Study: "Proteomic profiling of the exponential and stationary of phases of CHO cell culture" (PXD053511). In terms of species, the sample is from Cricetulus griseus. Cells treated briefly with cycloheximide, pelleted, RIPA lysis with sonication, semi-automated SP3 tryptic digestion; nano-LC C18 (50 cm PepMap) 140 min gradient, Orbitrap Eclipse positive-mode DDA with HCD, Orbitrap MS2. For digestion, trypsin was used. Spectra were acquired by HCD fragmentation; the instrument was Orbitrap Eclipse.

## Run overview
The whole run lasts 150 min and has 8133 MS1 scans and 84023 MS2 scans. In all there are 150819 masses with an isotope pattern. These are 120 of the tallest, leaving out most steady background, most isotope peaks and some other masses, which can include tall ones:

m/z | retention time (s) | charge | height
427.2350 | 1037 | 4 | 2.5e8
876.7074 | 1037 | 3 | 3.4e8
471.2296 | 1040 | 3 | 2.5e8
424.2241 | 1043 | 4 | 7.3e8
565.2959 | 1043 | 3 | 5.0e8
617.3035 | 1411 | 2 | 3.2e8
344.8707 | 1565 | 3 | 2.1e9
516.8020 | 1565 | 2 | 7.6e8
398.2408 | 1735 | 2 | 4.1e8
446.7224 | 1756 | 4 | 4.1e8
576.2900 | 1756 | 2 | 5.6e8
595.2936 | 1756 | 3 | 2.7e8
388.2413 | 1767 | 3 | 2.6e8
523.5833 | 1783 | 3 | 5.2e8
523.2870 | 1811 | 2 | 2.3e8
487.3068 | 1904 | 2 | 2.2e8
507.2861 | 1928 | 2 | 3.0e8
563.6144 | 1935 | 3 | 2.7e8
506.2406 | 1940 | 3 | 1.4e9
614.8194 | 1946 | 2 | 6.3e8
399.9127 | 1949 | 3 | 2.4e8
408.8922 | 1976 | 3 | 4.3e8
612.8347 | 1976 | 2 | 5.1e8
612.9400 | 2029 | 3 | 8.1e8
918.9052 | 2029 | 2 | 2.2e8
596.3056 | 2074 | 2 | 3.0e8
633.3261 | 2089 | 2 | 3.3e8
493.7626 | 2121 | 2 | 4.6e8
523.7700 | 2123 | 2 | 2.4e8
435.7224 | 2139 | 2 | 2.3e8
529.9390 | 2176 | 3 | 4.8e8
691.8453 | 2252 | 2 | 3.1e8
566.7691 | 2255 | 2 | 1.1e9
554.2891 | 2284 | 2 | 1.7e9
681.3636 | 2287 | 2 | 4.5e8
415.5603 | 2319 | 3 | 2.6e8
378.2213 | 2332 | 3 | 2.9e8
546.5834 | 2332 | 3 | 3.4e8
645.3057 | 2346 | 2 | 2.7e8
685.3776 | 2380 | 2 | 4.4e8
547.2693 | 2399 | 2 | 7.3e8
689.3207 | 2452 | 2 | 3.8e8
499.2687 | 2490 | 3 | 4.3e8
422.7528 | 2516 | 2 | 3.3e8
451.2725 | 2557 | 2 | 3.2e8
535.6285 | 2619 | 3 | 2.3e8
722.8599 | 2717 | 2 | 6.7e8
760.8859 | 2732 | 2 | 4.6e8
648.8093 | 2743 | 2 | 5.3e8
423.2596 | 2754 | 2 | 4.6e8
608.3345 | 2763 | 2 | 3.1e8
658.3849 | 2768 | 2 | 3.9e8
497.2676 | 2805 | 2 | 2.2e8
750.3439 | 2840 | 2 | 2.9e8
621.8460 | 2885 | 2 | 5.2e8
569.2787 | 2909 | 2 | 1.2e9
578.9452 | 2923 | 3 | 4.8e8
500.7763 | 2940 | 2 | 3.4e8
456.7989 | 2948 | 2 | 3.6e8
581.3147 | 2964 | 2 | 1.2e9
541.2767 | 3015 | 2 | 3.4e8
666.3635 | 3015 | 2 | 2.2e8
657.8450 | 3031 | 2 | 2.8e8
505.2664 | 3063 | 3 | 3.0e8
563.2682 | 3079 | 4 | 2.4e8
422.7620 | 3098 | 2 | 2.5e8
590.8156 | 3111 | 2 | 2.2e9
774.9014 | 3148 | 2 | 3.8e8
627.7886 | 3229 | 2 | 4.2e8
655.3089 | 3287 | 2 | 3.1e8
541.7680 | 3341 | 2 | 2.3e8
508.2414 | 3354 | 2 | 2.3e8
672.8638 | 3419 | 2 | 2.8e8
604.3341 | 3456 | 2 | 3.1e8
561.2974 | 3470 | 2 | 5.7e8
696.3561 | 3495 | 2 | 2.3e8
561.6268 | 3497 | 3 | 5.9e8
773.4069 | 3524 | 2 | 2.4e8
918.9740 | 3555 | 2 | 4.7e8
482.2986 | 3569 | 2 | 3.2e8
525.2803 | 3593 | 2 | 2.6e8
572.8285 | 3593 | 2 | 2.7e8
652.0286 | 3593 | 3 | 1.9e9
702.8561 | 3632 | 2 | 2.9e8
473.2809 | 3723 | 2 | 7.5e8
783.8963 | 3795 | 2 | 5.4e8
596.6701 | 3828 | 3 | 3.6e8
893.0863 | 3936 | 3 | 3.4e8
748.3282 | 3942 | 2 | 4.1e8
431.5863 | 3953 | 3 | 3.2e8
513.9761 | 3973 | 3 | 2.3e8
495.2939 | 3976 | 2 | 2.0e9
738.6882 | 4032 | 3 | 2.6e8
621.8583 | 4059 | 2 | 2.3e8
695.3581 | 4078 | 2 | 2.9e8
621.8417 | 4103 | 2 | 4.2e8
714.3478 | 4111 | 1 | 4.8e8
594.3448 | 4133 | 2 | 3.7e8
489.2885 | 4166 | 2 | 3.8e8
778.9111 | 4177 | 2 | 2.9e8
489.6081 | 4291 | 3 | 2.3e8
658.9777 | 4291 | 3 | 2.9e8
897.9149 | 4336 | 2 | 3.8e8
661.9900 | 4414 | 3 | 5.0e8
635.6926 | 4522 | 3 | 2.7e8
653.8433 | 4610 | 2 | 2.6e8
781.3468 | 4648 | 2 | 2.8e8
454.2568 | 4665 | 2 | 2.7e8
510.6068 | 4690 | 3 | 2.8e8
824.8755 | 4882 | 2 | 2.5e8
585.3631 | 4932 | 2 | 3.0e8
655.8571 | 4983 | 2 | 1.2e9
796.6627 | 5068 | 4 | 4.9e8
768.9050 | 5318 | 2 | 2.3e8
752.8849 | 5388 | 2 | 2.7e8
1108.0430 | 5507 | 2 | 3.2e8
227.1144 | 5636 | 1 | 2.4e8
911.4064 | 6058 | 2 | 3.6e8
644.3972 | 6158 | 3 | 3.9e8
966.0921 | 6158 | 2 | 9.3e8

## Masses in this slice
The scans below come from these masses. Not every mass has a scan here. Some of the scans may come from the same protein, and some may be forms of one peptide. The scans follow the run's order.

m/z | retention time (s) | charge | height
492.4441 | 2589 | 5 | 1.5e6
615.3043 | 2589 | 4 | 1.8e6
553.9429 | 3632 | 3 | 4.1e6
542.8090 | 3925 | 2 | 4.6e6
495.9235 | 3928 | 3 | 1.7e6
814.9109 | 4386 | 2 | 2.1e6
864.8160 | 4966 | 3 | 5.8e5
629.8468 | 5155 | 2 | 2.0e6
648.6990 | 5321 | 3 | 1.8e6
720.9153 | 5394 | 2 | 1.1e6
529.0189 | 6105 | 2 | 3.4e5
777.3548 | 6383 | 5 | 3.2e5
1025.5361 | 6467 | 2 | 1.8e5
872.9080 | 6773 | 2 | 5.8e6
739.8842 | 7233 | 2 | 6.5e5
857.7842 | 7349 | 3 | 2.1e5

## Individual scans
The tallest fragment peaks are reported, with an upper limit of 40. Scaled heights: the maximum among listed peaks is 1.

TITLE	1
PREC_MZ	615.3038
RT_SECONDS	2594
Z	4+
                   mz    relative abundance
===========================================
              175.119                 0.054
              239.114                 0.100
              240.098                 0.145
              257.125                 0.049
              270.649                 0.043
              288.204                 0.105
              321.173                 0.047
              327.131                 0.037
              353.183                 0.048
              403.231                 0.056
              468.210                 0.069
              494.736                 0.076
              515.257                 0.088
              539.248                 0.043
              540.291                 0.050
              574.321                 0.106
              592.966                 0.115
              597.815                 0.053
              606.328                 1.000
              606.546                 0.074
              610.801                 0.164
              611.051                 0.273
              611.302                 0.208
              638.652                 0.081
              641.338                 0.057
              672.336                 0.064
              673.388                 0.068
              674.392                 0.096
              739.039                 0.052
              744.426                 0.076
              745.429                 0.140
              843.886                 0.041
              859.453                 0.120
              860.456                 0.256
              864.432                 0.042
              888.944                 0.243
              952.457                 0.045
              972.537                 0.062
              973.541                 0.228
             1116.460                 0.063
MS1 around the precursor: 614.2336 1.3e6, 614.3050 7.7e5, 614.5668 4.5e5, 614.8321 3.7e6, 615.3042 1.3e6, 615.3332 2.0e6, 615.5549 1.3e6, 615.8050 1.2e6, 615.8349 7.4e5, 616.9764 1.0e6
ID: ENTVTHPERPWDQGGITHLDR 0.90
From: Protein O-linked-mannose beta-1,4-N-acetylglucosaminyltransferase 2 (Pomgnt2, G3H976)
Matched peaks: y1 at 175.119, y4^2 at 270.649, y5^2 at 321.173, b3-18 at 327.131, y3 at 403.231, y4 at 540.291, y15^3 at 592.966, prec-18^4 at 610.801, prec-17^4 at 611.051, prec-17^4 isotope at 611.302, y16^3 at 638.652, y5 at 641.338, y17^3 at 672.336, y19^3 at 739.039, b15-18^2 at 843.886, y15^2 at 888.944
Another precursor seems to contribute: QQLDAVNEAIK (2+, m/z 614.83): b2 at 257.125, y5 at 574.321, y6 at 673.388, y7 at 744.426, y8 at 859.453, y9 at 972.537

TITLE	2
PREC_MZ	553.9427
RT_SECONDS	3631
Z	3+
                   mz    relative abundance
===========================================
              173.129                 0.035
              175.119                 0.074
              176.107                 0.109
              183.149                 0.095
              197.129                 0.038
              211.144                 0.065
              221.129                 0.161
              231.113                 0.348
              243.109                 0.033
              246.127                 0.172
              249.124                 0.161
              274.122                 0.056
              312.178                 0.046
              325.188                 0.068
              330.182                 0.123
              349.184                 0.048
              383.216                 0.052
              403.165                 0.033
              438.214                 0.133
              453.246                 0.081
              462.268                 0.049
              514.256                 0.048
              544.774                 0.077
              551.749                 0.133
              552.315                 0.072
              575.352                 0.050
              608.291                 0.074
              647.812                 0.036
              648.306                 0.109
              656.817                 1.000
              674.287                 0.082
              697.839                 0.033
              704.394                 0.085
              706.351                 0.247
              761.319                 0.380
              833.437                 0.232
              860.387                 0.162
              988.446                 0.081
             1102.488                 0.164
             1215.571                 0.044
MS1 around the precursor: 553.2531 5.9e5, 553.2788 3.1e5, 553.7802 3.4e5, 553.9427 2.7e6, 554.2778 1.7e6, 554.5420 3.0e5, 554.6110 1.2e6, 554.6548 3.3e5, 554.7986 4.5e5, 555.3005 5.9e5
ID: FTVPLNQVSC[Carbamidomethyl]MAHR 0.99
From: Transmembrane protein (Tmem223, G3II28)
Matched peaks: y1 at 175.119, internal-PL-28 at 183.149, internal-VP at 197.129, internal-PL at 211.144, a2 at 221.129, b2-18 at 231.113, internal-NQ at 243.109, b2 at 249.124, y2 at 312.178, internal-PLN at 325.188, b3-18 at 330.182, y3 at 383.216, y11^3 at 438.214, internal-PLNQ at 453.246, y4 at 514.256, y9^2 at 551.749, internal-PLNQV at 552.315, y10^2 at 608.291, y11-18^2 at 647.812, y11-17^2 at 648.306, y11^2 at 656.817, y5 at 674.287, y12-17^2 at 697.839, y12^2 at 706.351, y6 at 761.319, y7 at 860.387, y8 at 988.446, y9 at 1102.488, y10 at 1215.571

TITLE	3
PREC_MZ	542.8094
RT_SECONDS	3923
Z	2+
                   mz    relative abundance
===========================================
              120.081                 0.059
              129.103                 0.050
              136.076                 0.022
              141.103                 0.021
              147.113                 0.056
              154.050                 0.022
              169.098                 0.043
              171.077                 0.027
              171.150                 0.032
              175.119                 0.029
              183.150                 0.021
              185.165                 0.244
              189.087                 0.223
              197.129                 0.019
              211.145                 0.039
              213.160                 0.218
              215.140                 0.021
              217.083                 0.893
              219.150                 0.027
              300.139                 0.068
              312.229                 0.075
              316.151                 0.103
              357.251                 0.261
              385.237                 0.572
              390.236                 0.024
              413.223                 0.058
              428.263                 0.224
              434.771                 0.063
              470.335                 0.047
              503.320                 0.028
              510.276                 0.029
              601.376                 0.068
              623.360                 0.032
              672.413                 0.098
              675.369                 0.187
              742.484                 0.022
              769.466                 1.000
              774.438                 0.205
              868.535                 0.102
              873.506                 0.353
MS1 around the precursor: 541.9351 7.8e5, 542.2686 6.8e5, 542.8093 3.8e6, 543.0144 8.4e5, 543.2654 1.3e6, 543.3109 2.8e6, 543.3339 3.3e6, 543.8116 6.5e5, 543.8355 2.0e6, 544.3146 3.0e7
ID: SEVPAMLPLK 0.99
From: Transmembrane protein (Tmem223, G3II28)
Matched peaks: y1-18 at 129.103, internal-PA-28 at 141.103, y1 at 147.113, internal-PA at 169.098, internal-LP-28 at 183.150, a2 at 189.087, internal-VP at 197.129, internal-LP at 211.145, b2 at 217.083, internal-PAM at 300.139, b3 at 316.151, y3 at 357.251, y7^2 at 385.237, internal-PAML at 413.223, y8^2 at 434.771, y4 at 470.335, internal-PAMLP at 510.276, y5 at 601.376, internal-PAMLPL at 623.360, y6 at 672.413, y7 at 769.466, y8 at 868.535
Another precursor seems to contribute: VIVVGDLSVGK (2+, m/z 543.33): b2 at 213.160, b3 at 312.229, y4 at 390.236, y5 at 503.320, y7 at 675.369, y8 at 774.438, y9 at 873.506

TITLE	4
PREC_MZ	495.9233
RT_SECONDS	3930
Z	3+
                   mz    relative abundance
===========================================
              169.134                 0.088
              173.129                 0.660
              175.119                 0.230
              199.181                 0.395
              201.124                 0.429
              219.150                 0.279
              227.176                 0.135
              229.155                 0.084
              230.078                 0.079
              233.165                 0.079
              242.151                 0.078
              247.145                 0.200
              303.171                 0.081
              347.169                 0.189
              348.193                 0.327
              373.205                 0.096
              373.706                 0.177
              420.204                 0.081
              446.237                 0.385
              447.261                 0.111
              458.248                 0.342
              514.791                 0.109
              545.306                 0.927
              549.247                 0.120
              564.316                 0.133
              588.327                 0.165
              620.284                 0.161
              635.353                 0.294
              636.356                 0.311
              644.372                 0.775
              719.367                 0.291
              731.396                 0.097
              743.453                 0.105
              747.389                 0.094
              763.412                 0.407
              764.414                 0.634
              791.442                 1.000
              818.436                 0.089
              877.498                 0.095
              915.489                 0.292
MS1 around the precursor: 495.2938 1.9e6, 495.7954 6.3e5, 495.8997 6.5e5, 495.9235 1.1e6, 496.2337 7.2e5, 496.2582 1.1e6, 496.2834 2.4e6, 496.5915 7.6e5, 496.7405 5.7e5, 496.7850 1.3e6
ID: NDEVLPVMYIHR 0.99
From: Smad nuclear interacting protein 1 (Snip1, A0A3L7I7X6)
Matched peaks: y1 at 175.119, b2 at 230.078, y7^2 at 458.248, y8^2 at 514.791, y4 at 588.327, y5 at 719.367, y6 at 818.436, y7 at 915.489
Another precursor seems to contribute: SLFVVVGDR (2+, m/z 496.28): b2 at 201.124, y3 at 347.169, b3 at 348.193, y4 at 446.237, b4 at 447.261, y5 at 545.306, y6 at 644.372, y7 at 791.442

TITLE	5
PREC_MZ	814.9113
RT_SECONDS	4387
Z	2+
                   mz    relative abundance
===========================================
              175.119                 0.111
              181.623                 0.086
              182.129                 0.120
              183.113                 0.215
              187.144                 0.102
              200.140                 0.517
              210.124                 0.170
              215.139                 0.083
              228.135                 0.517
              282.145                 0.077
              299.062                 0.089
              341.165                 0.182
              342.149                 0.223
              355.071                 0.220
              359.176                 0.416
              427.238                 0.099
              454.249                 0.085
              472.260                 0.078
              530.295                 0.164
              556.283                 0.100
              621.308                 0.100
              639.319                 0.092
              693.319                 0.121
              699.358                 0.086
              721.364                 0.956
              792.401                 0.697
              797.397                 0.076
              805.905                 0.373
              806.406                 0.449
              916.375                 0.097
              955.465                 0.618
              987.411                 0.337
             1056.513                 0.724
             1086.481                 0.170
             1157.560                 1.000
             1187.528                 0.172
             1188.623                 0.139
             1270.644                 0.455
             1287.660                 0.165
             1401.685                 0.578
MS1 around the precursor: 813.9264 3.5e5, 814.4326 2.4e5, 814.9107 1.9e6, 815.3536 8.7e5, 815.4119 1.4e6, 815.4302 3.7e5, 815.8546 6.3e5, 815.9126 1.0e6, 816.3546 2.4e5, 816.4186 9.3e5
ID: QVMLTTYAPFGSGTR 0.99
From: Transmembrane protein (Tmem223, G3II28)
Matched peaks: y1 at 175.119, internal-LT-28 at 187.144, a2 at 200.140, b2-18 at 210.124, internal-LT at 215.139, b2 at 228.135, b3-18 at 341.165, b3-17 at 342.149, b3 at 359.176, b4-18 at 454.249, b4 at 472.260, b5-17 at 556.283, y7 at 721.364, y8 at 792.401, prec-18^2 at 805.905, prec-18^2 isotope at 806.406, y9 at 955.465, y10 at 1056.513, y11 at 1157.560, y12 at 1270.644, y13 at 1401.685

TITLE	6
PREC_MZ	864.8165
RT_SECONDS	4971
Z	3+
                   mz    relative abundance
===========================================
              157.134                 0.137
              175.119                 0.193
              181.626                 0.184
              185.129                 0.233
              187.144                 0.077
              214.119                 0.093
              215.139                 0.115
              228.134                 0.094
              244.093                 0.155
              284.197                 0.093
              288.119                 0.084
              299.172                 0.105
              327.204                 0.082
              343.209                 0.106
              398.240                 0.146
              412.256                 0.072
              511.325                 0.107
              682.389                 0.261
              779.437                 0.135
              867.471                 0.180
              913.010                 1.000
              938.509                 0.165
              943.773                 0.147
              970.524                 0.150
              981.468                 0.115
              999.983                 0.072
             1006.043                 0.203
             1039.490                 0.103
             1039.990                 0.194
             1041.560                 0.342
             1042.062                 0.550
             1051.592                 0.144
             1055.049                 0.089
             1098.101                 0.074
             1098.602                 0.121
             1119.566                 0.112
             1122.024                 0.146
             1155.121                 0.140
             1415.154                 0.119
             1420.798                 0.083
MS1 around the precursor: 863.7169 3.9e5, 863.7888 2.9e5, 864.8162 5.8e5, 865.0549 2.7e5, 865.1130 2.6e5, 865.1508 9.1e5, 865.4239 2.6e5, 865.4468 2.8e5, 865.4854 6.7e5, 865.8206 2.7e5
ID: ALVNLAADPGLHQQLLAANPELPAR 0.99
From: Protein HGH1 homolog (Hgh1, A0A3L7I2W2)
Matched peaks: a2 at 157.134, y1 at 175.119, b2 at 185.129, internal-VN at 214.119, internal-NL at 228.134, b3 at 284.197, internal-NLA at 299.172, internal-LVN at 327.204, y3 at 343.209, b4 at 398.240, b5 at 511.325, y6 at 682.389, y14^2 at 779.437, y8 at 867.471, y17^2 at 913.010, y9 at 938.509, y18^2 at 970.524, y19^2 at 1006.043, y20^2 at 1041.560, y20^2 isotope at 1042.062, y10 at 1051.592, y21^2 at 1098.101, y21^2 isotope at 1098.602, y22^2 at 1155.121, y13 at 1420.798

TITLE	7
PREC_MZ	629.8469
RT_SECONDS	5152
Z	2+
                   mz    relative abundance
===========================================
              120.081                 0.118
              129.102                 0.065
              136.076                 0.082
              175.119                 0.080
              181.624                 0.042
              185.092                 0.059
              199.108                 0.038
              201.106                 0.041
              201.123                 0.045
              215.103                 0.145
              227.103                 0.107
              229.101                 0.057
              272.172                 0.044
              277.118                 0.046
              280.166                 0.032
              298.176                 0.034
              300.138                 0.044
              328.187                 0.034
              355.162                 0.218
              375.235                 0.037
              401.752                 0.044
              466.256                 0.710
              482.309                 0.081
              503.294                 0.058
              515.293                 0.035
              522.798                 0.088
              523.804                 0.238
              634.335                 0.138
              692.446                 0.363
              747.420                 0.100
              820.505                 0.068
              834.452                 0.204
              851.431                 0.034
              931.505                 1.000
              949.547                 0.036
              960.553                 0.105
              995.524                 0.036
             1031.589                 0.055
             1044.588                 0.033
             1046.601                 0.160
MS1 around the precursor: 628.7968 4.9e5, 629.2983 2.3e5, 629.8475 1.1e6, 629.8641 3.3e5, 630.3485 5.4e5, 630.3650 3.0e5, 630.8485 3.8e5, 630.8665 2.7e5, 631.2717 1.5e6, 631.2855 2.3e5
ID: VDIPSLMQSIR 0.99
From: Protein O-linked-mannose beta-1,4-N-acetylglucosaminyltransferase 2 (Pomgnt2, G3H976)
Matched peaks: y1 at 175.119, internal-PS at 185.092, internal-SL at 201.123, b2 at 215.103, internal-IPS-18 at 280.166, internal-IPS at 298.176, b3 at 328.187, y3 at 375.235, y8^2 at 466.256, y4 at 503.294, y9^2 at 522.798, y5 at 634.335, y6 at 747.420, y7 at 834.452, y8 at 931.505, y9 at 1044.588

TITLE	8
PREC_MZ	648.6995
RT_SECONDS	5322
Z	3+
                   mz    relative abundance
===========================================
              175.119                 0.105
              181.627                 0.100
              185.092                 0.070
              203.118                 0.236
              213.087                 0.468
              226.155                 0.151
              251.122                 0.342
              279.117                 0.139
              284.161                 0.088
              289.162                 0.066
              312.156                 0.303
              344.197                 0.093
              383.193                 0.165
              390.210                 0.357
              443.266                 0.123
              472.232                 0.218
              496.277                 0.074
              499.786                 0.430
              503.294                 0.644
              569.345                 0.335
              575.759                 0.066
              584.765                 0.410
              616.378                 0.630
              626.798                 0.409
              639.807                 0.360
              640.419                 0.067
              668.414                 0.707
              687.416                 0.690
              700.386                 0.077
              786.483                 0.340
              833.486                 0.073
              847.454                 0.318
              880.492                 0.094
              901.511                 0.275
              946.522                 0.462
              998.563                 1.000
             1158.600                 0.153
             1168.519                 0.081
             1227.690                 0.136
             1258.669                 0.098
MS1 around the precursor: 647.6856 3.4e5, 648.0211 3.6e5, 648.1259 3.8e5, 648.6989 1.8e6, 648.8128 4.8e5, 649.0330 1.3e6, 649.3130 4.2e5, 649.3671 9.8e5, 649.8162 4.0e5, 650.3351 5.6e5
ID: FMPKPVFVPDVALITNR 0.99
From: Protein O-linked-mannose beta-1,4-N-acetylglucosaminyltransferase 2 (Pomgnt2, G3H976)
Matched peaks: y1 at 175.119, internal-PD-28 at 185.092, internal-PD at 213.087, internal-PK at 226.155, a2 at 251.122, b2 at 279.117, y2 at 289.162, internal-VPD at 312.156, internal-PVF at 344.197, internal-PDVA at 383.193, y3 at 390.210, internal-PVFV at 443.266, internal-PDVAL at 496.277, y9^2 at 499.786, y4 at 503.294, internal-PKPVF at 569.345, y5 at 616.378, internal-PKPVFV at 668.414, y6 at 687.416, b6 at 700.386, y7 at 786.483, y15^2 at 833.486, b7 at 847.454, y8 at 901.511, b8 at 946.522, y9 at 998.563, b10 at 1158.600

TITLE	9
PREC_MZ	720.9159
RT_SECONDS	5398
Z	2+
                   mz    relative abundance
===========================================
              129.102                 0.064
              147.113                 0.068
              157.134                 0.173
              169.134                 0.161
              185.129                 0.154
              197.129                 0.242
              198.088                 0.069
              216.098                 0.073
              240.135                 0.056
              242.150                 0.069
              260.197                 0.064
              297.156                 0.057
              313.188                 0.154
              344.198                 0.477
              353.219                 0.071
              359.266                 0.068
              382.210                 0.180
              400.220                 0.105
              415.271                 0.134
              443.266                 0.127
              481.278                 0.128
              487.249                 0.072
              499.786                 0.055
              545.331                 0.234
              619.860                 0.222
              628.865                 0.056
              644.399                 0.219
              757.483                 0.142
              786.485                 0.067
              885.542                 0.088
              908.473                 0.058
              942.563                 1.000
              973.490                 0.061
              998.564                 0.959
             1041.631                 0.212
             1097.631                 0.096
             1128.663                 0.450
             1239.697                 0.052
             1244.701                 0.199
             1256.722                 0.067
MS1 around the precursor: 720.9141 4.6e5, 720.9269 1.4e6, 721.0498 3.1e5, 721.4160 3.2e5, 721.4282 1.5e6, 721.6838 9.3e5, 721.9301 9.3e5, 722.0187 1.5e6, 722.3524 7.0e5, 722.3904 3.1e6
Compared with scan 8, the neutral mass is about 503.26 Da lighter. Shared peaks include that scan's y7, y9 and y9^2. Moved by the same mass: scan 8's b6 to 197.129 (b2 here), b7 to 344.198 (b3 here), b8 to 443.266 (b4 here).
ID: PVFVPDVALITNR 0.80
From: Protein O-linked-mannose beta-1,4-N-acetylglucosaminyltransferase 2 (Pomgnt2, G3H976), if the peptide is right
Matched peaks: a2 at 169.134, b2 at 197.129, b3 at 344.198, a4 at 415.271, b4 at 443.266, y9^2 at 499.786, y7 at 786.485, y9 at 998.564, y10 at 1097.631, y11 at 1244.701

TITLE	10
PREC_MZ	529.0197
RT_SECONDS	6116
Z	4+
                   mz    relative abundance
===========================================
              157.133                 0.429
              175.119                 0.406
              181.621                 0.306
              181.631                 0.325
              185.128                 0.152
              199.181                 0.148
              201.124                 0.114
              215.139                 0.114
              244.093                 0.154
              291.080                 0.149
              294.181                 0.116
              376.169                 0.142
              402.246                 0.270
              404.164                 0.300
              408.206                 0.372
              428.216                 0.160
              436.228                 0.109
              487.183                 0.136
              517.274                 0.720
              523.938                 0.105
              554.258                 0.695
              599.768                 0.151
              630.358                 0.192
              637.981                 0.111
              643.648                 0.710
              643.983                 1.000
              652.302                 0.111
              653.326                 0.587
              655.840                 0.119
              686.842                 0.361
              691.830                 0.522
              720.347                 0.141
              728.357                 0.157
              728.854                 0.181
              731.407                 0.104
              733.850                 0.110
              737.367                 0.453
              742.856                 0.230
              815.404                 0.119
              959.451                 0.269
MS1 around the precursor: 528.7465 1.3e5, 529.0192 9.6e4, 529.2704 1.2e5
ID: no reliable match

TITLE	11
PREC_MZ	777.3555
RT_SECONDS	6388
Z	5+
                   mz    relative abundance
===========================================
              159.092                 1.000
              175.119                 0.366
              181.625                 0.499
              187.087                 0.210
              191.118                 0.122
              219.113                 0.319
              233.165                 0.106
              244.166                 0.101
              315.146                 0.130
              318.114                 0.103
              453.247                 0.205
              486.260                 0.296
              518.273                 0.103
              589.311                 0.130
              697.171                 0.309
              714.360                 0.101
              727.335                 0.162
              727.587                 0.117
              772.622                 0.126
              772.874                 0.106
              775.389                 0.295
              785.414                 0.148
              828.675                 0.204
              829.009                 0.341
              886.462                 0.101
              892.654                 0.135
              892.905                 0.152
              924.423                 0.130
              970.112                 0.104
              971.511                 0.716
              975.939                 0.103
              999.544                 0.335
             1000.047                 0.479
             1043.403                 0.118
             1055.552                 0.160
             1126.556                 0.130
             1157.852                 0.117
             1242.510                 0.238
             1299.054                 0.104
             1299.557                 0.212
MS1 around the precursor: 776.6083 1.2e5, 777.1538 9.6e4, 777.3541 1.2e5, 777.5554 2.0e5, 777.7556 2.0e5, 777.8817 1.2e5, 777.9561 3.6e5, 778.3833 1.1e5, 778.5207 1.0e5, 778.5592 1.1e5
ID: unassigned

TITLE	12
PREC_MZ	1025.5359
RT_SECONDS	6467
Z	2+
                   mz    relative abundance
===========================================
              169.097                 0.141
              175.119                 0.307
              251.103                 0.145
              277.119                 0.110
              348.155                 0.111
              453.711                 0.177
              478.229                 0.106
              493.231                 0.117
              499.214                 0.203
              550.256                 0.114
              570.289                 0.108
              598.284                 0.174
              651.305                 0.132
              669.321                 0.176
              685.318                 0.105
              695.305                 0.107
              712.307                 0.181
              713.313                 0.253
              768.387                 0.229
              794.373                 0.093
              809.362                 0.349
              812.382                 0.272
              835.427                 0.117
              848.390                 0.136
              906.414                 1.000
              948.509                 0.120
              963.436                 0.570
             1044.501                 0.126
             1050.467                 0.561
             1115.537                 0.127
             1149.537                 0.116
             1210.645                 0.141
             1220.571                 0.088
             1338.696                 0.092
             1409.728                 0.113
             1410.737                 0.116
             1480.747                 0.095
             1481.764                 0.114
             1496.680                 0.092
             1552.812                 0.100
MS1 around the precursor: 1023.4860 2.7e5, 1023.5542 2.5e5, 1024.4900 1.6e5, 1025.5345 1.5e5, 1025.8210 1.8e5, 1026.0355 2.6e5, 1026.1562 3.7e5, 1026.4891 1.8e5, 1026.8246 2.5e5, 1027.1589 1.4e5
ID: ADLQAAAAQYVLALTGSSSGR 0.99
From: Protein HGH1 homolog (Hgh1, A0A3L7I2W2)
Matched peaks: y1 at 175.119, y5 at 493.231, y6 at 550.256, b6 at 570.289, y7 at 651.305, y9 at 835.427, y10 at 948.509, y12 at 1210.645, y13 at 1338.696, y14 at 1409.728, y14 isotope at 1410.737

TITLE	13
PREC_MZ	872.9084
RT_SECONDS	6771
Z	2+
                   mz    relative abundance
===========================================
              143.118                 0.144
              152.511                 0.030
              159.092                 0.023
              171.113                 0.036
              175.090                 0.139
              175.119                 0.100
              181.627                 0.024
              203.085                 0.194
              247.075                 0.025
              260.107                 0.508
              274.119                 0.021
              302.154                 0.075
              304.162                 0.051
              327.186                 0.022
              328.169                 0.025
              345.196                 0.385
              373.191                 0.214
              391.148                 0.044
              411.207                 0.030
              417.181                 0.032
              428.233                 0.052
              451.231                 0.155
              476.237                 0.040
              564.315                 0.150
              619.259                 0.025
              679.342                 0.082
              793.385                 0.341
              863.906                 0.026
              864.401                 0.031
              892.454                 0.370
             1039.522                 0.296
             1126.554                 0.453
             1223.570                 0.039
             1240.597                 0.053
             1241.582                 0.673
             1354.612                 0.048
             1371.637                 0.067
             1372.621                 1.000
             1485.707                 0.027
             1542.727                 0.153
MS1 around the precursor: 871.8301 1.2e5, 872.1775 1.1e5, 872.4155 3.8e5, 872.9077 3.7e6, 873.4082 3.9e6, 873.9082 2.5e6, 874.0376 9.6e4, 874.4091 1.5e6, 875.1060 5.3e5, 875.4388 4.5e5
ID: unassigned

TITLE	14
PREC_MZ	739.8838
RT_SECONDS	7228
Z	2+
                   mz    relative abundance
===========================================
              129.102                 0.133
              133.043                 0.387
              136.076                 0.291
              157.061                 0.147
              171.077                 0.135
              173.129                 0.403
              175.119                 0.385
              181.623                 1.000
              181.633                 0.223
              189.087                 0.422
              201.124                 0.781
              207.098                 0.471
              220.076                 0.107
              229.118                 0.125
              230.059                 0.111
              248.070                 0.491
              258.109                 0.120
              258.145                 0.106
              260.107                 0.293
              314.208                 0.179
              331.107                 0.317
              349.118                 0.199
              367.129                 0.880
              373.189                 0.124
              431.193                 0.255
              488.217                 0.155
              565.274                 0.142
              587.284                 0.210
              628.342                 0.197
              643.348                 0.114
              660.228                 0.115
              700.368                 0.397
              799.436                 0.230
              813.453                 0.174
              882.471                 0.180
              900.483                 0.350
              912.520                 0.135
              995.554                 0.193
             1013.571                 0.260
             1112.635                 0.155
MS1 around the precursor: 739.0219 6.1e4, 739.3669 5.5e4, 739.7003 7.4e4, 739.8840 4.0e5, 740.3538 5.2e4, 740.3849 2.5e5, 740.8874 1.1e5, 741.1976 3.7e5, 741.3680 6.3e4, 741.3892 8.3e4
ID: SLLGPFADVLVC[Carbamidomethyl]ST 0.90
From: Protein O-linked-mannose beta-1,4-N-acetylglucosaminyltransferase 2 (Pomgnt2, G3H976)
Matched peaks: immonium C(cam) at 133.043, a2 at 173.129, y2-18 at 189.087, b2 at 201.124, y2 at 207.098, internal-C[Carbamidomethyl]S-28 at 220.076, internal-C[Carbamidomethyl]S-18 at 230.059, internal-C[Carbamidomethyl]S at 248.070, internal-VC[Carbamidomethyl] at 260.107, b3 at 314.208, y3-18 at 349.118, y3 at 367.129, internal-LVC[Carbamidomethyl] at 373.189, internal-PFAD at 431.193, internal-PFADVL at 643.348, b9-18 at 882.471, b9 at 900.483, b10-18 at 995.554, b10 at 1013.571, b11 at 1112.635

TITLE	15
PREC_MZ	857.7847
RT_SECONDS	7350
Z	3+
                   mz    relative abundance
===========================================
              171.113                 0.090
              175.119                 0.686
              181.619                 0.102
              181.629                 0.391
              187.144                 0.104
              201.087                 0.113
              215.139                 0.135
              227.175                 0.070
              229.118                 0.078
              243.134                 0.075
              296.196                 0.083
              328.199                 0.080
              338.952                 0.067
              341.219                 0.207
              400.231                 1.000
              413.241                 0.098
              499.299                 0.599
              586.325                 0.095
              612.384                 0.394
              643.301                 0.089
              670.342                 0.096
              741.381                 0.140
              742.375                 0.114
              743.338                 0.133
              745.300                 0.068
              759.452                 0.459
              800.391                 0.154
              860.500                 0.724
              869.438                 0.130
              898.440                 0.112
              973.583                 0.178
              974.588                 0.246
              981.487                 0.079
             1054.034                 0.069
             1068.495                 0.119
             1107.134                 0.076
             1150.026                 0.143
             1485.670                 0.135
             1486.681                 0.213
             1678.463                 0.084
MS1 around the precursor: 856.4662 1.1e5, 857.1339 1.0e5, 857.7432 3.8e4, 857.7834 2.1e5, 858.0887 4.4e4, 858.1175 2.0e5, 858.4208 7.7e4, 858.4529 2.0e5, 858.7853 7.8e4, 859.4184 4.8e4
ID: GLLEQEAGADTEAAELLTFLVPGAR 0.99
From: Protein HGH1 homolog (Hgh1, A0A3L7I2W2)
Matched peaks: b2 at 171.113, y1 at 175.119, internal-LT-28 at 187.144, internal-EA at 201.087, internal-LT at 215.139, internal-LL at 227.175, internal-LE at 243.134, y4 at 400.231, b4 at 413.241, y5 at 499.299, y6 at 612.384, b6 at 670.342, b7 at 741.381, y7 at 759.452, y8 at 860.500, b9 at 869.438, y9 at 973.583, b11-17 at 1068.495, b15 at 1485.670, b15 isotope at 1486.681

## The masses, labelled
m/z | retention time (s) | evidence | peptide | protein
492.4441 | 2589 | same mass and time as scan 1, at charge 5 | ENTVTHPERPWDQGGITHLDR | Pomgnt2
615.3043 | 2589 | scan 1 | ENTVTHPERPWDQGGITHLDR | Pomgnt2
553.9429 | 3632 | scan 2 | FTVPLNQVSC[Carbamidomethyl]MAHR | Tmem223
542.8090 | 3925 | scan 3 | SEVPAMLPLK | Tmem223
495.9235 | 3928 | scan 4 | NDEVLPVMYIHR | Snip1
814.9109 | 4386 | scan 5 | QVMLTTYAPFGSGTR | Tmem223
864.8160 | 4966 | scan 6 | ALVNLAADPGLHQQLLAANPELPAR | Hgh1
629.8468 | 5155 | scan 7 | VDIPSLMQSIR | Pomgnt2
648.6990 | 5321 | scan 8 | FMPKPVFVPDVALITNR | Pomgnt2
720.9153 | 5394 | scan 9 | PVFVPDVALITNR (uncertain) | Pomgnt2, if the peptide is right
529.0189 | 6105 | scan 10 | unassigned | -
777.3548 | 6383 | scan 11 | unassigned | -
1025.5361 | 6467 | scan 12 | ADLQAAAAQYVLALTGSSSGR | Hgh1
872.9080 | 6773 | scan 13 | unassigned | -
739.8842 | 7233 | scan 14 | SLLGPFADVLVC[Carbamidomethyl]ST | Pomgnt2
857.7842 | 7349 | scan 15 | GLLEQEAGADTEAAELLTFLVPGAR | Hgh1

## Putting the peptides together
- Scans 1, 7, 8 and 14: 4 peptides of Protein O-linked-mannose beta-1,4-N-acetylglucosaminyltransferase 2 (Pomgnt2, G3H976). These scans cover residues 142-158, 399-419, 452-462 and 567-580 of its 580 residues. Scan 9 may belong here too.
- Scans 2, 3 and 5: 3 peptides of Transmembrane protein (Tmem223, G3II28). These scans cover residues 128-166 of its 198 residues.
- Scans 6, 12 and 15: 3 peptides of Protein HGH1 homolog (Hgh1, A0A3L7I2W2). These scans cover residues 15-60 and 91-115 of its 393 residues.